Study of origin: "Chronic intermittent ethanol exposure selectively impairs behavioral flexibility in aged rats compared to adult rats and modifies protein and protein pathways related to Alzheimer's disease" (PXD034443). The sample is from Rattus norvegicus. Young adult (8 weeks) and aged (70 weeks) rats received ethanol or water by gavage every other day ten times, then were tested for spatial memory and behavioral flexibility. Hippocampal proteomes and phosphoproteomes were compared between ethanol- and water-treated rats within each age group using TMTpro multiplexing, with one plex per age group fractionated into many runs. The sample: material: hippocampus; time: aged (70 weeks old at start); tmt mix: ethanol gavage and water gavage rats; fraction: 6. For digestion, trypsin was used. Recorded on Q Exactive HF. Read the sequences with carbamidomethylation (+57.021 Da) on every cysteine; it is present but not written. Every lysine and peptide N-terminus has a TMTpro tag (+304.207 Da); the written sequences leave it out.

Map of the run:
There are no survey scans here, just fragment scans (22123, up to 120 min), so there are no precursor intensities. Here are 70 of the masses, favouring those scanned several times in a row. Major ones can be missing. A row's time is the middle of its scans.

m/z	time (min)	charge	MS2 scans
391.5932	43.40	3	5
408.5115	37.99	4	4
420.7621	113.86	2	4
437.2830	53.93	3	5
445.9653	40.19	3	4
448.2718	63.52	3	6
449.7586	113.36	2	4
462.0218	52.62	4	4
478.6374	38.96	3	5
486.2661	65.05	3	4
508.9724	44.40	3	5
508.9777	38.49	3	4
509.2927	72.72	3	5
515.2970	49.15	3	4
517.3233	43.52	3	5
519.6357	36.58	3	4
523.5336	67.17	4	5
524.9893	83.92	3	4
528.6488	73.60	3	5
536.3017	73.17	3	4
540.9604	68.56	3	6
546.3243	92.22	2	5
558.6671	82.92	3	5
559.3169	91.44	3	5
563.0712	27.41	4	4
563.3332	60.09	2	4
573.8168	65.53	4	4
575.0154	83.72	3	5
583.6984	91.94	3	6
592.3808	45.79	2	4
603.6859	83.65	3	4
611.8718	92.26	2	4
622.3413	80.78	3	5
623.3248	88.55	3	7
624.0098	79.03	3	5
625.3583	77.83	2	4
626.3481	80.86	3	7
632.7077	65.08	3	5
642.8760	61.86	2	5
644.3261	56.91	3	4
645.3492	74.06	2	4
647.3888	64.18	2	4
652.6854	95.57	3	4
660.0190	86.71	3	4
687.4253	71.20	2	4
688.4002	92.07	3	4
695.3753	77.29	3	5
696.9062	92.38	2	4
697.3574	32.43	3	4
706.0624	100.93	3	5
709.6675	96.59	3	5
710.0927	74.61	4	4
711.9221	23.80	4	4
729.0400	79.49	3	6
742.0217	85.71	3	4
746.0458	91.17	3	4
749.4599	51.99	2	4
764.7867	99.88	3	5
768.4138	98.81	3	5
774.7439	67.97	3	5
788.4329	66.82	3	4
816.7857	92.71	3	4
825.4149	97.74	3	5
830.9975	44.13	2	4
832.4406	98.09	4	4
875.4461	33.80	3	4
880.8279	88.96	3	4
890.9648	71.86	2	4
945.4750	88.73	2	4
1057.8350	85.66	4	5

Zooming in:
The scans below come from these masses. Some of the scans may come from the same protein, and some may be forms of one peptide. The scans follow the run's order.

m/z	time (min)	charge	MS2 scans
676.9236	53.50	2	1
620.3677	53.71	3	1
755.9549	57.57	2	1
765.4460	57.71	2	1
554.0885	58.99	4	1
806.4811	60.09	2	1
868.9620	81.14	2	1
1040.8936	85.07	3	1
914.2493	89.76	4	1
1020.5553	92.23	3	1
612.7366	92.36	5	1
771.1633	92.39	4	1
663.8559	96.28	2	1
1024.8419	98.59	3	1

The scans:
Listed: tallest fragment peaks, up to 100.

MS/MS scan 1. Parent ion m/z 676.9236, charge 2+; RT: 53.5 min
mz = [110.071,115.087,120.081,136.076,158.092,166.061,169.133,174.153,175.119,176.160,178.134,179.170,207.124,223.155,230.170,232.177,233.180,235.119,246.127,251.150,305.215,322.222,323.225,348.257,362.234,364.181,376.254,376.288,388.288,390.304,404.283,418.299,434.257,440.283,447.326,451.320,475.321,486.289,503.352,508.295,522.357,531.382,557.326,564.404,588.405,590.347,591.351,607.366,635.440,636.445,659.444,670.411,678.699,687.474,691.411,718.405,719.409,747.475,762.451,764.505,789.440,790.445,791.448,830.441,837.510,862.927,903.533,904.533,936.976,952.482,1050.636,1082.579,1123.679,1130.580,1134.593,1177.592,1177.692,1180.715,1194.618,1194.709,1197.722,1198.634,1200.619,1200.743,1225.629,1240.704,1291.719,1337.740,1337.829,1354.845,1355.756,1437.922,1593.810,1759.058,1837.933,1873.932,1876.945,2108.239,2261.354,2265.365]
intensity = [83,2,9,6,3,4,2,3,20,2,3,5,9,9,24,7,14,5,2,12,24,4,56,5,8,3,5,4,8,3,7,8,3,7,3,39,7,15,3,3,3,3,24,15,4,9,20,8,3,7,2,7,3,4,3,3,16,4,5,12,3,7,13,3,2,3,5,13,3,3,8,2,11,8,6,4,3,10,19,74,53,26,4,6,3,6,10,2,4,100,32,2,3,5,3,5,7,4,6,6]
Assignments:
451.320 → y1 +K
564.404 → y2 +L
635.440 → y3 +A
362.234 → b1 +G
475.321 → b2 +L
590.347 → b3 +D
718.405 → b4 +Q
789.440 → b5 +A
447.326 → a2
305.215 → whole tag
Proposed peptide: GLDQALK
Probability: 90%

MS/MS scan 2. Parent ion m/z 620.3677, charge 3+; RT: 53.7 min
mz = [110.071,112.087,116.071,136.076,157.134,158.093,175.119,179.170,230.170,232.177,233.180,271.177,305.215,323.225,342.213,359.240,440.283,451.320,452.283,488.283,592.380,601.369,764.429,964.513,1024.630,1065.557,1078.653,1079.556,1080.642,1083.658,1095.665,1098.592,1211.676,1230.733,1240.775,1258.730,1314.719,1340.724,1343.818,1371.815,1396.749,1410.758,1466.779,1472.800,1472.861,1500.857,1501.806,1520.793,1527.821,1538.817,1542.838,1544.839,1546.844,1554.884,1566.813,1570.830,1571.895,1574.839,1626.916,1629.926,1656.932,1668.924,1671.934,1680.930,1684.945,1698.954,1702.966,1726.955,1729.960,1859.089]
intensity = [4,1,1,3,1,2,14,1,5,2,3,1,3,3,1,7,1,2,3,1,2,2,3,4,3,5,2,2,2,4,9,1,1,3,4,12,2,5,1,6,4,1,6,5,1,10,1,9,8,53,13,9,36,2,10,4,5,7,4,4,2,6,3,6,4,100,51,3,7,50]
Assignments:
175.119 → y1 +R
359.240 → y3 +AI
488.283 → y4 +E
601.369 → y5 +L
764.429 → y6 +Y
964.513 → y8 +EA
1065.557 → y9 +T
1024.630 → b4
1095.665 → b5 +A
1258.730 → b6 +Y
1371.815 → b7 +L
1500.857 → b8 +E
1571.895 → b9 +A
158.093 → y1-17
271.177 → y2-17
342.213 → y3-17
1230.733 → a6
1343.818 → a7
1472.861 → a8
1859.089 → parent
112.087 → imm(R-17)
136.076 → imm(Y)
305.215 → whole tag
Proposed peptide: GKTEAYLEAIR
Probability: 99%

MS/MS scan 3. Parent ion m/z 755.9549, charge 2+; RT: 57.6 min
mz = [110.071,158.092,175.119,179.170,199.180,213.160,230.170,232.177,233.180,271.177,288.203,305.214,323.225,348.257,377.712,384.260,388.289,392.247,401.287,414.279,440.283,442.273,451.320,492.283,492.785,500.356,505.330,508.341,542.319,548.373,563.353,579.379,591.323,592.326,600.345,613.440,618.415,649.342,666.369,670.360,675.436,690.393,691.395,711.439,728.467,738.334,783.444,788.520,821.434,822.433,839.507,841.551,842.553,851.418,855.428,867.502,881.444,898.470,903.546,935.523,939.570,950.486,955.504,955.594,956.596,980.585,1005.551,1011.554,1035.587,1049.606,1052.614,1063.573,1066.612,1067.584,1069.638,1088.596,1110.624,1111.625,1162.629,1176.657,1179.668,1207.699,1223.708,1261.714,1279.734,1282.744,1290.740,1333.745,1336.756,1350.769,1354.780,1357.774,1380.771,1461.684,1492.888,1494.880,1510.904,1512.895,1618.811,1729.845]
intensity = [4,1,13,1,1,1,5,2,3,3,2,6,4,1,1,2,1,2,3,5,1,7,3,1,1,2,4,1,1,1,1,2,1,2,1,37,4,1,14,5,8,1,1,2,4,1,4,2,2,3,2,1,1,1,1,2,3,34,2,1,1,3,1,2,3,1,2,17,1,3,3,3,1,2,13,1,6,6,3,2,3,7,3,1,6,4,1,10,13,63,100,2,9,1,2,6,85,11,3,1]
Assignments:
175.119 → y1 +R
288.203 → y2 +I
401.287 → y3 +I
500.356 → y4 +V
613.440 → y5 +L
728.467 → y6 +D
841.551 → y7 +L
955.594 → y8 +N
1069.638 → y9 +N
442.273 → b1 +H
670.360 → b3 +NN
783.444 → b4 +L
898.470 → b5 +D
1011.554 → b6 +L
1110.624 → b7 +V
1223.708 → b8 +I
158.092 → y1-17
271.177 → y2-17
384.260 → y3-17
711.439 → y6-17
1052.614 → y9-17
881.444 → b5-17
414.279 → a1
1510.904 → parent
110.071 → imm(H)
305.214 → whole tag
842.553 → y7 13C
1111.625 → b7 13C
Proposed peptide: HNNLDLVIIR
Probability: 99%

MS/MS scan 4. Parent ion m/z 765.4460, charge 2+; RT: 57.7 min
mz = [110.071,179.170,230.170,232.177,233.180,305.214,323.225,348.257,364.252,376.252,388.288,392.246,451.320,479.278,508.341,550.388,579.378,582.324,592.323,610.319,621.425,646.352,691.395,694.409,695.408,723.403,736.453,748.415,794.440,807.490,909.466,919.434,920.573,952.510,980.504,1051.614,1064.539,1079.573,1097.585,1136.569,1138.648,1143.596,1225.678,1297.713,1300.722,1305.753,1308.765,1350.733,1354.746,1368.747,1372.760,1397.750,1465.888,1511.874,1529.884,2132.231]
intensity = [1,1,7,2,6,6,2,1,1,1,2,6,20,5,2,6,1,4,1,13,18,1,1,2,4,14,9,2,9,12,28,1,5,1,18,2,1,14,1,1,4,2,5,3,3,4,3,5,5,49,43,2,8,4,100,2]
Assignments:
451.320 → y1 +K
550.388 → y2 +V
621.425 → y3 +A
736.453 → y4 +D
807.490 → y5 +A
920.573 → y6 +I
1051.614 → y7 +M
1138.648 → y8 +S
392.246 → b1 +S
479.278 → b2 +S
610.319 → b3 +M
723.403 → b4 +I
794.440 → b5 +A
909.466 → b6 +D
980.504 → b7 +A
1079.573 → b8 +V
364.252 → a1
582.324 → a3
695.408 → a4
952.510 → a7
1529.884 → parent
305.214 → whole tag
Proposed peptide: SSMIADAVK
Probability: 99%

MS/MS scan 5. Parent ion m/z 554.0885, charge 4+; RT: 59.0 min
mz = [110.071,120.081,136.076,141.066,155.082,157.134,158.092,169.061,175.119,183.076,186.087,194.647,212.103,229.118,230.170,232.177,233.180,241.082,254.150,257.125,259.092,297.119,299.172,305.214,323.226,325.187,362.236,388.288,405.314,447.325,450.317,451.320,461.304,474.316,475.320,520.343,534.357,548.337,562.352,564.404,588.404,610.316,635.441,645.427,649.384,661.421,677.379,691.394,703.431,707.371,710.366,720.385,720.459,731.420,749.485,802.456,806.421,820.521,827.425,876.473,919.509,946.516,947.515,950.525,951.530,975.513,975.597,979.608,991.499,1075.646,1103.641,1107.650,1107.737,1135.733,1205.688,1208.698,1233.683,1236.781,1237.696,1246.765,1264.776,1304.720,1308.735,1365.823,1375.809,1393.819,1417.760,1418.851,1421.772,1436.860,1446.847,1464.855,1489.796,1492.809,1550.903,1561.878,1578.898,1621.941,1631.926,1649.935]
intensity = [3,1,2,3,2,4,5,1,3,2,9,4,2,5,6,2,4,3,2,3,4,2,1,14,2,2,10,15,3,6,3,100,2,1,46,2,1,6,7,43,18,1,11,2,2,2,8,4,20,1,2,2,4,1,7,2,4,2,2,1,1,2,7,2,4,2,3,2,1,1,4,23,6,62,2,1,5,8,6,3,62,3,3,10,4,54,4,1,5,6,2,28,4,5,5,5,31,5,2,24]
Assignments:
451.320 → y1 +K
564.404 → y2 +I
635.441 → y3 +A
749.485 → y4 +N
820.521 → y5 +A
362.236 → b1 +G
475.320 → b2 +I
588.404 → b3 +L
703.431 → b4 +D
1135.733 → b5 +K
1264.776 → b6 +E
1393.819 → b7 +E
1464.855 → b8 +A
1578.898 → b9 +N
1649.935 → b10 +A
1246.765 → b6-18
1375.809 → b7-18
1446.847 → b8-18
1561.878 → b9-17
1631.926 → b10-18
447.325 → a2
1107.737 → a5
1236.781 → a6
1365.823 → a7
1436.860 → a8
1550.903 → a9
1621.941 → a10
158.092 → int(AN-28)
186.087 → int(AN)
229.118 → int(LD)
241.082 → int(EE-18)
257.125 → int(ANA)
259.092 → int(EE)
299.172 → int(NAI)
520.343 → int(DK-28)
534.357 → int(KE-28)
548.337 → int(DK)
562.352 → int(KE)
661.421 → int(LDK)
677.379 → int(DKE)
691.394 → int(KEE)
806.421 → int(DKEE)
305.214 → whole tag
Proposed peptide: GILDKEEANAIK
Probability: 99%

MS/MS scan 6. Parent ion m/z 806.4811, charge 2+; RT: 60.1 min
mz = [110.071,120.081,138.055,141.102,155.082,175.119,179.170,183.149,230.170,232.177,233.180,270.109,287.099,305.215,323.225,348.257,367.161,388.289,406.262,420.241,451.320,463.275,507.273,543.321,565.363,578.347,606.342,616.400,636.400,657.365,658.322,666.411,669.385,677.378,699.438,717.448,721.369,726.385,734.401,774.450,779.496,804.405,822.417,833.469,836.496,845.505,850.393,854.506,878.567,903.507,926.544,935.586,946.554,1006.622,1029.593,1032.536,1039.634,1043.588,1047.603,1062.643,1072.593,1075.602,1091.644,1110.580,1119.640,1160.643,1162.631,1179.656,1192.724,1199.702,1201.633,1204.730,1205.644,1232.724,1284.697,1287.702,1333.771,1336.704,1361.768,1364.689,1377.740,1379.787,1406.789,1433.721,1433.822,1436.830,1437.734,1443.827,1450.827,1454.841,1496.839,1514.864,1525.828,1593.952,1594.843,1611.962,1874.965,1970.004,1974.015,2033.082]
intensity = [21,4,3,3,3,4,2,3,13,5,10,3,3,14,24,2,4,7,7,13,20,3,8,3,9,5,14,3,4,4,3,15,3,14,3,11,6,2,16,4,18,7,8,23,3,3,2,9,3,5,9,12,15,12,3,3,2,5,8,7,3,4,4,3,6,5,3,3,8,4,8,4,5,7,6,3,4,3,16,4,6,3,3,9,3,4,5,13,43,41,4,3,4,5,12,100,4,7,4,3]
Assignments:
451.320 → y1 +K
565.363 → y2 +N
666.411 → y3 +T
779.496 → y4 +L
878.567 → y5 +V
935.586 → y6 +G
1006.622 → y7 +A
1192.724 → y9 +SV
420.241 → b1 +N[+0.9840]
507.273 → b2 +S
606.342 → b3 +V
677.378 → b4 +A
734.401 → b5 +G
833.469 → b6 +V
946.554 → b7 +L
1047.603 → b8 +T
1029.593 → b8-18
578.347 → a3
1611.962 → parent
305.215 → whole tag
Proposed peptide: N[+0.9840]SVAGVLTNK
Probability: 99%

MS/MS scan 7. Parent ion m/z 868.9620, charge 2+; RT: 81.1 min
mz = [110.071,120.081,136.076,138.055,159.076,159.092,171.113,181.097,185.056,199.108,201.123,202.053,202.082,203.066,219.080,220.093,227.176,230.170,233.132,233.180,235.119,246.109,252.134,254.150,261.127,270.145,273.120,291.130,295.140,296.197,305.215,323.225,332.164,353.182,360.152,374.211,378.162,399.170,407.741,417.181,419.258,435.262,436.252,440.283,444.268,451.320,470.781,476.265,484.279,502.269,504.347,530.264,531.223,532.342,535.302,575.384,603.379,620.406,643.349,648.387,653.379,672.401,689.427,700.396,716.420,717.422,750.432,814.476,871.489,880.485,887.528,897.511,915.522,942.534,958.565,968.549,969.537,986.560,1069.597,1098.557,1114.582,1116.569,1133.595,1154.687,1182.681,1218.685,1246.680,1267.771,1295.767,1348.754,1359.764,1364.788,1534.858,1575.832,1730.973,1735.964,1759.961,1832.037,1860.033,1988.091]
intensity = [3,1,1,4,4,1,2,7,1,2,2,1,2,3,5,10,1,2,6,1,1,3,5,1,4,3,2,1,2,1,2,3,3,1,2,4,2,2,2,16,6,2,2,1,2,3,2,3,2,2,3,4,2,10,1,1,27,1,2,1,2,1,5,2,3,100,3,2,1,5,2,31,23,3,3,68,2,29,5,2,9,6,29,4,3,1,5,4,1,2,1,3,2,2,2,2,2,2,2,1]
Assignments:
220.093 → y2 +SN
291.130 → y3 +A
378.162 → y4 +S
419.258 → b1 +N
532.342 → b2 +I
603.379 → b3 +A
717.422 → b4 +N
814.476 → b5 +P
915.522 → b6 +T
986.560 → b7 +A
1133.595 → b8 +M[+15.9949]
1246.680 → b9 +L
1359.764 → b10 +L
202.082 → y2-18
203.066 → y2-17
273.120 → y3-18
360.152 → y4-18
700.396 → b4-17
897.511 → b6-18
968.549 → b7-18
969.537 → b7-17
1069.597 → b8-64
1116.569 → b8-17
1182.681 → b9-64
1295.767 → b10-64
504.347 → a2
575.384 → a3
689.427 → a4
887.528 → a6
958.565 → a7
1218.685 → a9
159.076 → int(SA)
171.113 → int(PT-28)
181.097 → int(PT-18)
199.108 → int(PT)
201.123 → int(LS)
219.080 → int(AM[+15.9949])
227.176 → int(LL)
233.132 → int(M[+15.9949]L-28)
246.109 → int(SAS)
252.134 → int(PTA-18)
261.127 → int(M[+15.9949]L)
270.145 → int(PTA)
332.164 → int(AM[+15.9949]L)
374.211 → int(M[+15.9949]LL)
417.181 → int(PTAM[+15.9949])
530.264 → int(PTAM[+15.9949]L)
643.349 → int(PTAM[+15.9949]LL)
305.215 → whole tag
Proposed peptide: NIANPTAM[+15.9949]LLSASN
Probability: 99%

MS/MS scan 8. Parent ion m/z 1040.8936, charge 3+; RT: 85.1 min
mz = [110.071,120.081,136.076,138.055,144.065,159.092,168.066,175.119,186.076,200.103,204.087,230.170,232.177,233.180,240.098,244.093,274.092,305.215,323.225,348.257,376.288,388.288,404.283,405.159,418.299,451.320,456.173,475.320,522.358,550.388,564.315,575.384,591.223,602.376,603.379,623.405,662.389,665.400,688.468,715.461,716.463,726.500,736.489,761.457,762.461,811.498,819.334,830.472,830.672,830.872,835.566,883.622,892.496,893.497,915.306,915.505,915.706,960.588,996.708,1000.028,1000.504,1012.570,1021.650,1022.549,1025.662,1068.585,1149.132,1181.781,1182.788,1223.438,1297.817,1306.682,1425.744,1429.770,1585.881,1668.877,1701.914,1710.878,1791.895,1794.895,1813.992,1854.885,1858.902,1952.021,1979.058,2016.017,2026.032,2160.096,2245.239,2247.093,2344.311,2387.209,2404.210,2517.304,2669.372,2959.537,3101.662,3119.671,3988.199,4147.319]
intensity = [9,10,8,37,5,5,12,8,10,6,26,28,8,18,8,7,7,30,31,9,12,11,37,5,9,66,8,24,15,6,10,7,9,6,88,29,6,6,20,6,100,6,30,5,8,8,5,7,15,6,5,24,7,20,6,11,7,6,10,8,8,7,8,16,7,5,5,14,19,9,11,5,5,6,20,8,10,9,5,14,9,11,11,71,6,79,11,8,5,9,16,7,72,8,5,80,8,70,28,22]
Assignments:
451.320 → y1 +K
883.622 → y2 +K
996.708 → y3 +I
1182.788 → y4 +W
1297.817 → y5 +D
1701.914 → y8 +DCE
404.283 → b1 +V
475.320 → b2 +A
603.379 → b3 +Q
716.463 → b4 +I
960.588 → b6 +PF
1306.682 → b9 +CGE
2387.209 → y14-18
376.288 → a1
575.384 → a3
688.468 → a4
405.159 → int(PFC)
591.223 → int(PFCGE)
120.081 → imm(F)
159.092 → imm(W)
305.215 → whole tag
Proposed peptide: VAQIPFCGEIDCEDWIKK
Probability: 99%

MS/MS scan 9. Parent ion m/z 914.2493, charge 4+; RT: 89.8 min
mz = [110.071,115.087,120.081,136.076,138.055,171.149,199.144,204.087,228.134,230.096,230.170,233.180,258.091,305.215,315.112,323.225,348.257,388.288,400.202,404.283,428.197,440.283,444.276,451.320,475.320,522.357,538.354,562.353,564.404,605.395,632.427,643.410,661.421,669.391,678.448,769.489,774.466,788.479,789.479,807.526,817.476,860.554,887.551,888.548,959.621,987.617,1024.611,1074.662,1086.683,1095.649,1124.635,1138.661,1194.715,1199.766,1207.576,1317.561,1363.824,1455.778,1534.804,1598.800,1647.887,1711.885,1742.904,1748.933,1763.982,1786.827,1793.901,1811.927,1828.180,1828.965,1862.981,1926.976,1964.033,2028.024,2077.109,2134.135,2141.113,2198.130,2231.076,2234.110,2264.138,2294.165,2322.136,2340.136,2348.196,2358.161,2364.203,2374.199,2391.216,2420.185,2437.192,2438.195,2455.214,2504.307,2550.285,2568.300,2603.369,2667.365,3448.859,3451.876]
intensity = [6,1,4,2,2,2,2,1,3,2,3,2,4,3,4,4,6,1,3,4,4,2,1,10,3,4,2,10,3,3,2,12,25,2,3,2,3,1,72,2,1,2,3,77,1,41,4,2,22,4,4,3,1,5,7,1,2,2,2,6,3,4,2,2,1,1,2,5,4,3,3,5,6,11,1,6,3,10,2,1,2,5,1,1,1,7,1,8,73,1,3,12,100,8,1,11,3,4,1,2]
Assignments:
451.320 → y1 +K
522.357 → y2 +A
669.391 → y3 +M[+15.9949]
1138.661 → y7
1598.800 → y11
1711.885 → y12 +L
1926.976 → y14 +NT
2028.024 → y15 +T
2141.113 → y16 +I
2198.130 → y17 +G
2358.161 → y18 +C
2455.214 → y19 +P
2568.300 → y20 +I
2667.365 → y21 +V
404.283 → b1 +V
475.320 → b2 +A
562.353 → b3 +S
661.421 → b4 +V
789.479 → b5 +Q
888.548 → b6 +V
987.617 → b7 +V
1086.683 → b8 +V
1199.766 → b9 +I
605.395 → y3-64
1074.662 → y7-64
1534.804 → y11-64
1647.887 → y12-64
1748.933 → y13-64
1862.981 → y14-64
1964.033 → y15-64
2077.109 → y16-64
2134.135 → y17-64
2294.165 → y18-64
2340.136 → y18-18
2391.216 → y19-64
2437.192 → y19-18
2438.195 → y19-17
2504.307 → y20-64
2550.285 → y20-18
2603.369 → y21-64
643.410 → b4-18
860.554 → a6
959.621 → a7
171.149 → int(VV-28)
199.144 → int(VV)
228.134 → int(VQ)
230.096 → int(PC-28)
258.091 → int(PC)
315.112 → int(PCG)
428.197 → int(IPCG)
305.215 → whole tag
Proposed peptide: VASVQVVVIPCGITNTLSEEDREALM[+15.9949]AK
Probability: 99%

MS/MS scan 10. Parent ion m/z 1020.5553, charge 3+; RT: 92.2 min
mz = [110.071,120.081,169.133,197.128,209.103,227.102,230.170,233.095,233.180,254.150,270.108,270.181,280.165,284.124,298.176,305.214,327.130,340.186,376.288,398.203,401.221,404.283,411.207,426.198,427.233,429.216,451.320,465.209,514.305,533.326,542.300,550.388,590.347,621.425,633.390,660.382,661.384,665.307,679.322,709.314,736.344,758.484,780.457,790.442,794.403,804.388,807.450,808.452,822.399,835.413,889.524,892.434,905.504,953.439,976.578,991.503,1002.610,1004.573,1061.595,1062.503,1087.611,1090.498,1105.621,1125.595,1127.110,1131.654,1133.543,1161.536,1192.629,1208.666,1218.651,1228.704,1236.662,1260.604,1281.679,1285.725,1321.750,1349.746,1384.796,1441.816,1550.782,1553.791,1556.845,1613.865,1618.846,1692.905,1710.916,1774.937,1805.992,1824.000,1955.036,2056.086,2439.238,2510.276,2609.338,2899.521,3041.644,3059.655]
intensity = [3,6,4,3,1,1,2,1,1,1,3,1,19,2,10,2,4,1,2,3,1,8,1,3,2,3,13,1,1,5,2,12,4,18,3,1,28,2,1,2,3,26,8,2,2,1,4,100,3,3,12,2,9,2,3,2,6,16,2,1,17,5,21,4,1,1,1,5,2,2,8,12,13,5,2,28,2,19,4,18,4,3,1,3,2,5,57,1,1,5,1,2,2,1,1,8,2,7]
Assignments:
451.320 → y1 +K
550.388 → y2 +V
621.425 → y3 +A
758.484 → y4 +H
889.524 → y5 +M
1002.610 → y6 +L
1131.654 → y7 +E
1228.704 → y8 +P
1285.725 → y9 +G
1384.796 → y10 +V
1441.816 → y11 +G
1556.845 → y12 +D
1613.865 → y13 +G
1710.916 → y14 +P
1824.000 → y15 +L
1955.036 → y16 +M
2056.086 → y17 +T
404.283 → b1 +V
533.326 → b2 +E
590.347 → b3 +G
661.384 → b4 +A
808.452 → b5 +F
905.504 → b6 +P
1004.573 → b7 +V
1105.621 → b8 +T
1236.662 → b9 +M
1349.746 → b10 +L
1618.846 → b13 +PGD
1774.937 → b15 +GV
2439.238 → b21
2510.276 → b22 +A
2609.338 → b23 +V
1692.905 → y14-18
1805.992 → y15-18
790.442 → b5-18
1087.611 → b8-18
1218.651 → b9-18
376.288 → a1
633.390 → a4
780.457 → a5
976.578 → a7
1208.666 → a9
1321.750 → a10
3059.655 → parent
169.133 → int(PV-28)
197.128 → int(PV)
209.103 → int(HA)
227.102 → int(PE)
233.095 → int(TM)
254.150 → int(VGP)
270.108 → int(PGD)
280.165 → int(PVT-18)
284.124 → int(GPE)
298.176 → int(PVT)
327.130 → int(PGDG)
340.186 → int(PEL)
426.198 → int(PGDGV)
429.216 → int(PVTM)
542.300 → int(PVTML)
679.322 → int(PELMHA)
110.071 → imm(H)
120.081 → imm(F)
305.214 → whole tag
Proposed peptide: VEGAFPVTMLPGDGVGPELMHAVK
Probability: 99%

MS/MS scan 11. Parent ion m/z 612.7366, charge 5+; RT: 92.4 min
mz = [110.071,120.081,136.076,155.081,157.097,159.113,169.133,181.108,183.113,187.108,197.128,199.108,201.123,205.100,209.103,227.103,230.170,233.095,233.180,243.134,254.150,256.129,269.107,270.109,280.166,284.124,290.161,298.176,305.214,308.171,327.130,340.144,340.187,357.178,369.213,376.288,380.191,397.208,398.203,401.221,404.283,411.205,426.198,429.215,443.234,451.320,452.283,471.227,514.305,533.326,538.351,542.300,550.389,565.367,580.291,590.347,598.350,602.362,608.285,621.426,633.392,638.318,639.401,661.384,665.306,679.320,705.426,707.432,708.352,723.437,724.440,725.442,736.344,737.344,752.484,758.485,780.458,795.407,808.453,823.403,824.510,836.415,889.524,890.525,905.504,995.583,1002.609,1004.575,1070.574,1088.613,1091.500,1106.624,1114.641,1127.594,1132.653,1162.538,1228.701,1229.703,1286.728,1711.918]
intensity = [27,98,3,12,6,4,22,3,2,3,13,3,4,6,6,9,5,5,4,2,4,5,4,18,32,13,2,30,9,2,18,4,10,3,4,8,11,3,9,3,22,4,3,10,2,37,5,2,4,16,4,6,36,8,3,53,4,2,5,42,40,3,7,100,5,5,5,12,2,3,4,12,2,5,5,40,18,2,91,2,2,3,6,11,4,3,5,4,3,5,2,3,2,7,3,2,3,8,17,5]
The same neutral mass as scan 10, at another charge and at about the same time. Shared peaks include that scan's b7, y1, y2, y3, y4, y5, y6 and y8.
Assignments:
451.320 → y1 +K
550.389 → y2 +V
621.426 → y3 +A
758.485 → y4 +H
889.524 → y5 +M
1002.609 → y6 +L
1228.701 → y8 +PE
404.283 → b1 +V
533.326 → b2 +E
590.347 → b3 +G
661.384 → b4 +A
808.453 → b5 +F
905.504 → b6 +P
1004.575 → b7 +V
376.288 → a1
633.392 → a4
780.458 → a5
155.081 → int(PG)
157.097 → int(GV)
169.133 → int(PV-28)
181.108 → int(HA-28)
183.113 → int(VT-18)
197.128 → int(PV)
199.108 → int(PE-28)
201.123 → int(VT)
205.100 → int(TM-28)
209.103 → int(HA)
227.103 → int(PE)
233.095 → int(TM)
243.134 → int(EL)
254.150 → int(VGP)
269.107 → int(MH)
270.109 → int(PGD)
280.166 → int(PVT-18)
284.124 → int(GPE)
298.176 → int(PVT)
308.171 → int(HAV)
327.130 → int(PGDG)
340.144 → int(MHA)
340.187 → int(PEL)
397.208 → int(GPEL)
426.198 → int(PGDGV)
429.215 → int(PVTM)
443.234 → int(TMLP)
471.227 → int(PELM)
542.300 → int(PVTML)
608.285 → int(PELMH)
679.320 → int(PELMHA)
110.071 → imm(H)
120.081 → imm(F)
305.214 → whole tag
Proposed peptide: VEGAFPVTMLPGDGVGPELMHAVK
Probability: 99%

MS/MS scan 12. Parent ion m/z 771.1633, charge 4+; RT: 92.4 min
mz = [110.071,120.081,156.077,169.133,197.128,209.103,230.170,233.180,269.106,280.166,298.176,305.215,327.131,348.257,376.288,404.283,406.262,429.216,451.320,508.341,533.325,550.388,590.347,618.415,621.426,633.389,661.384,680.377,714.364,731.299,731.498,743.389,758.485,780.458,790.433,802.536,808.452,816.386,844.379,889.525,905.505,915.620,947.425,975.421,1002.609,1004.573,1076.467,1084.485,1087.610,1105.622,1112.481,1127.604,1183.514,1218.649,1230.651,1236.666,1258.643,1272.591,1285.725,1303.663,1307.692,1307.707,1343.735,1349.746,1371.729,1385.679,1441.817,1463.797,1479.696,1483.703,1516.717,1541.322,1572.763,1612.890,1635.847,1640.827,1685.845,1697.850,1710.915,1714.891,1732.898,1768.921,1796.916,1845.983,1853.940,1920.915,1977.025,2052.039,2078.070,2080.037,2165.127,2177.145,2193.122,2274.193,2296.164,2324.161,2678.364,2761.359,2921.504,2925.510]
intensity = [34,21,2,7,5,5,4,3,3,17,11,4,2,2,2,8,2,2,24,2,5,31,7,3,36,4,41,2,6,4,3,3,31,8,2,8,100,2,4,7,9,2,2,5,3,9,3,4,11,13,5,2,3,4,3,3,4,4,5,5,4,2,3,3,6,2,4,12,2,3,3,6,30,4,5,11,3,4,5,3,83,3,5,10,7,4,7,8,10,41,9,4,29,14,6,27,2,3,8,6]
Against scan 11, the neutral mass is about 21.98 Da heavier. The peaks in common include that scan's b6, b7, y1, y2, y3, y4, y5 and y6.
Assignments:
451.320 → y1 +K
550.388 → y2 +V
621.426 → y3 +A
758.485 → y4 +H
889.525 → y5 +M
1002.609 → y6 +L
1285.725 → y9 +GPE
1441.817 → y11 +GV
1635.847 → y13 +GD[+21.9819]
1732.898 → y14 +P
1845.983 → y15 +L
1977.025 → y16 +M
2078.070 → y17 +T
2177.145 → y18 +V
2274.193 → y19 +P
2678.364 → y23
404.283 → b1 +V
533.325 → b2 +E
590.347 → b3 +G
661.384 → b4 +A
808.452 → b5 +F
905.505 → b6 +P
1004.573 → b7 +V
1105.622 → b8 +T
1236.666 → b9 +M
1349.746 → b10 +L
1640.827 → b13 +PGD[+21.9819]
1697.850 → b14 +G
1796.916 → b15 +V
1853.940 → b16 +G
2080.037 → b18 +PE
2193.122 → b19 +L
2324.161 → b20 +M
1714.891 → y14-18
1087.610 → b8-18
1218.649 → b9-18
376.288 → a1
633.389 → a4
780.458 → a5
1768.921 → a15
2052.039 → a18
2165.127 → a19
2296.164 → a20
1541.322 → parent(2+)
169.133 → int(PV-28)
197.128 → int(PV)
209.103 → int(HA)
269.106 → int(MH)
280.166 → int(PVT-18)
298.176 → int(PVT)
429.216 → int(PVTM)
110.071 → imm(H)
120.081 → imm(F)
305.215 → whole tag
Proposed peptide: VEGAFPVTMLPGDGVGPELMHAVK + a sodium ion in place of a proton (+21.982 Da) (site open)
Probability: 90%

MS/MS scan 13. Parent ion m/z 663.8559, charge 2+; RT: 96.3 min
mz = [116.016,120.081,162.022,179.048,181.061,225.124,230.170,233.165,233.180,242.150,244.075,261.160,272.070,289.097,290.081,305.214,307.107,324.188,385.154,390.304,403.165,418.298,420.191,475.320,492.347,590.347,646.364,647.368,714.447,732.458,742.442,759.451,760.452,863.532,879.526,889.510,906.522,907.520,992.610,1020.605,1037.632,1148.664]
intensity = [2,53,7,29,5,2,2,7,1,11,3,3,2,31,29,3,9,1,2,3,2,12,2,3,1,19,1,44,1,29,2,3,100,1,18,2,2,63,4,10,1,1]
Assignments:
179.048 → y1 +C
307.107 → y2 +Q
420.191 → y3 +L
418.298 → b1 +L
475.320 → b2 +G
590.347 → b3 +D
647.368 → b4 +G
760.452 → b5 +L
907.520 → b6 +F
1020.605 → b7 +L
1148.664 → b8 +Q
289.097 → y2-18
290.081 → y2-17
403.165 → y3-17
742.442 → b5-18
889.510 → b6-18
390.304 → a1
732.458 → a5
879.526 → a6
992.610 → a7
233.165 → int(LF-28)
242.150 → int(LQ)
261.160 → int(LF)
120.081 → imm(F)
305.214 → whole tag
Proposed peptide: LGDGLFLQC
Probability: 99%

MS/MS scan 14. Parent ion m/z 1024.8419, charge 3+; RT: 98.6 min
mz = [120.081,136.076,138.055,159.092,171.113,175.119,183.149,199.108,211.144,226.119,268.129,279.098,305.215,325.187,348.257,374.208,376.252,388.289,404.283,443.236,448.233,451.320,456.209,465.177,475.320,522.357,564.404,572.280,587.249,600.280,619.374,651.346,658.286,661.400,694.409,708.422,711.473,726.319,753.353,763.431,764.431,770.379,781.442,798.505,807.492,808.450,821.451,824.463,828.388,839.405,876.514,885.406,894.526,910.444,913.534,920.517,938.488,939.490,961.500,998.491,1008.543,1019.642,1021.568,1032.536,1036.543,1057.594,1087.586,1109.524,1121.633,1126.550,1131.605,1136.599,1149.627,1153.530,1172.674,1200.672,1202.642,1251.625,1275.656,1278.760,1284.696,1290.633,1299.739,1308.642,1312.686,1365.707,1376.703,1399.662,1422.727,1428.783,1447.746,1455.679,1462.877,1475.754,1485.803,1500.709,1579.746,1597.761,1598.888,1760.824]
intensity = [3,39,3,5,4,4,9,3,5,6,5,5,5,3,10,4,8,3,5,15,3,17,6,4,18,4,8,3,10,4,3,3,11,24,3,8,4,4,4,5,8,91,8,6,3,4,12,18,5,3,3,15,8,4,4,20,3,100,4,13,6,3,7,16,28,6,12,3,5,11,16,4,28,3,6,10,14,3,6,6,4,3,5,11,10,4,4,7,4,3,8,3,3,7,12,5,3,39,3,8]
Assignments:
175.119 → y1 +R
443.236 → y4 +GPN
572.280 → y5 +E
770.379 → y7 +PT
885.406 → y8 +D
998.491 → y9 +L
1126.550 → y10 +Q
1399.662 → y12 +SW
1500.709 → y13 +T
1597.761 → y14 +P
1760.824 → y15 +Y
376.252 → b1 +A
475.320 → b2 +V
661.400 → b3 +W
824.463 → b4 +Y
939.490 → b5 +D
1036.543 → b6 +P
1149.627 → b7 +I
1312.686 → b8 +Y
1475.754 → b9 +Y
753.353 → y7-17
1109.524 → y10-17
1579.746 → y14-18
348.257 → a1
1008.543 → a6
1121.633 → a7
1284.696 → a8
171.113 → int(PT-28)
183.149 → int(PI-28)
199.108 → int(PT)
211.144 → int(PI)
279.098 → int(YD)
374.208 → int(PIY)
465.177 → int(WYD)
600.280 → int(PTSWQ)
136.076 → imm(Y)
159.092 → imm(W)
305.215 → whole tag
Proposed peptide: AVWYDPIYYPTSWQLDPTEGPNR
Probability: 99%

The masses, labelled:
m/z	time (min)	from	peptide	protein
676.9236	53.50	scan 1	GLDQALK	Zc2hc1a
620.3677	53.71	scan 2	GKTEAYLEAIR	Scg3
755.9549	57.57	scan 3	HNNLDLVIIR	Idh3B
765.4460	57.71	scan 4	SSMIADAVK	Idh3B
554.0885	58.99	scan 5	GILDKEEANAIK	Scg3
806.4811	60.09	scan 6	N[+0.9840]SVAGVLTNK	Zc2hc1a
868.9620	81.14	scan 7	NIANPTAM[+15.9949]LLSASN	Idh3B
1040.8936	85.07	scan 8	VAQIPFCGEIDCEDWIKK	Eprs1
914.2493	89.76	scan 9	VASVQVVVIPCGITNTLSEEDREALM[+15.9949]AK	Eprs1
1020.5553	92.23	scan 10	VEGAFPVTMLPGDGVGPELMHAVK	Idh3B
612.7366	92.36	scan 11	VEGAFPVTMLPGDGVGPELMHAVK	Idh3B
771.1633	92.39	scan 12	VEGAFPVTMLPGDGVGPELMHAVK and a sodium ion in place of a proton (+21.982 Da), position not fixed by the fragments	Idh3B
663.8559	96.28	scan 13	LGDGLFLQC	Idh3B (or a close relative)
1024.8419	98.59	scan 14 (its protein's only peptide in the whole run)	AVWYDPIYYPTSWQLDPTEGPNR	Lyst (rests on one peptide)

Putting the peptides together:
- Scans 1 and 6: 2 peptides of Zinc finger C2HC domain-containing protein 1A (Zc2hc1a, A0A8I6AU51). These scans cover residues 158-164 and 312-321 of its 386 residues.
- Scans 2 and 5: 2 peptides of Secretogranin-3 (Scg3, P47868). These scans cover residues 406-416 and 454-465 of its 471 residues.
- Scans 3, 4, 7, 10, 11, 12 and 13: 5 peptides of Isocitrate dehydrogenase [NAD] subunit beta, mitochondrial (Idh3B, Q68FX0). These scans cover residues 45-68, 155-164, 224-232, 318-331 and 342-350 of its 385 residues. 1 of the peptides could also come from a close relative.
- Scans 8 and 9: 2 peptides of Bifunctional glutamate/proline--tRNA ligase (Eprs1, A0A8I6GJ92). These scans cover residues 1306-1333 and 1449-1466 of its 1519 residues.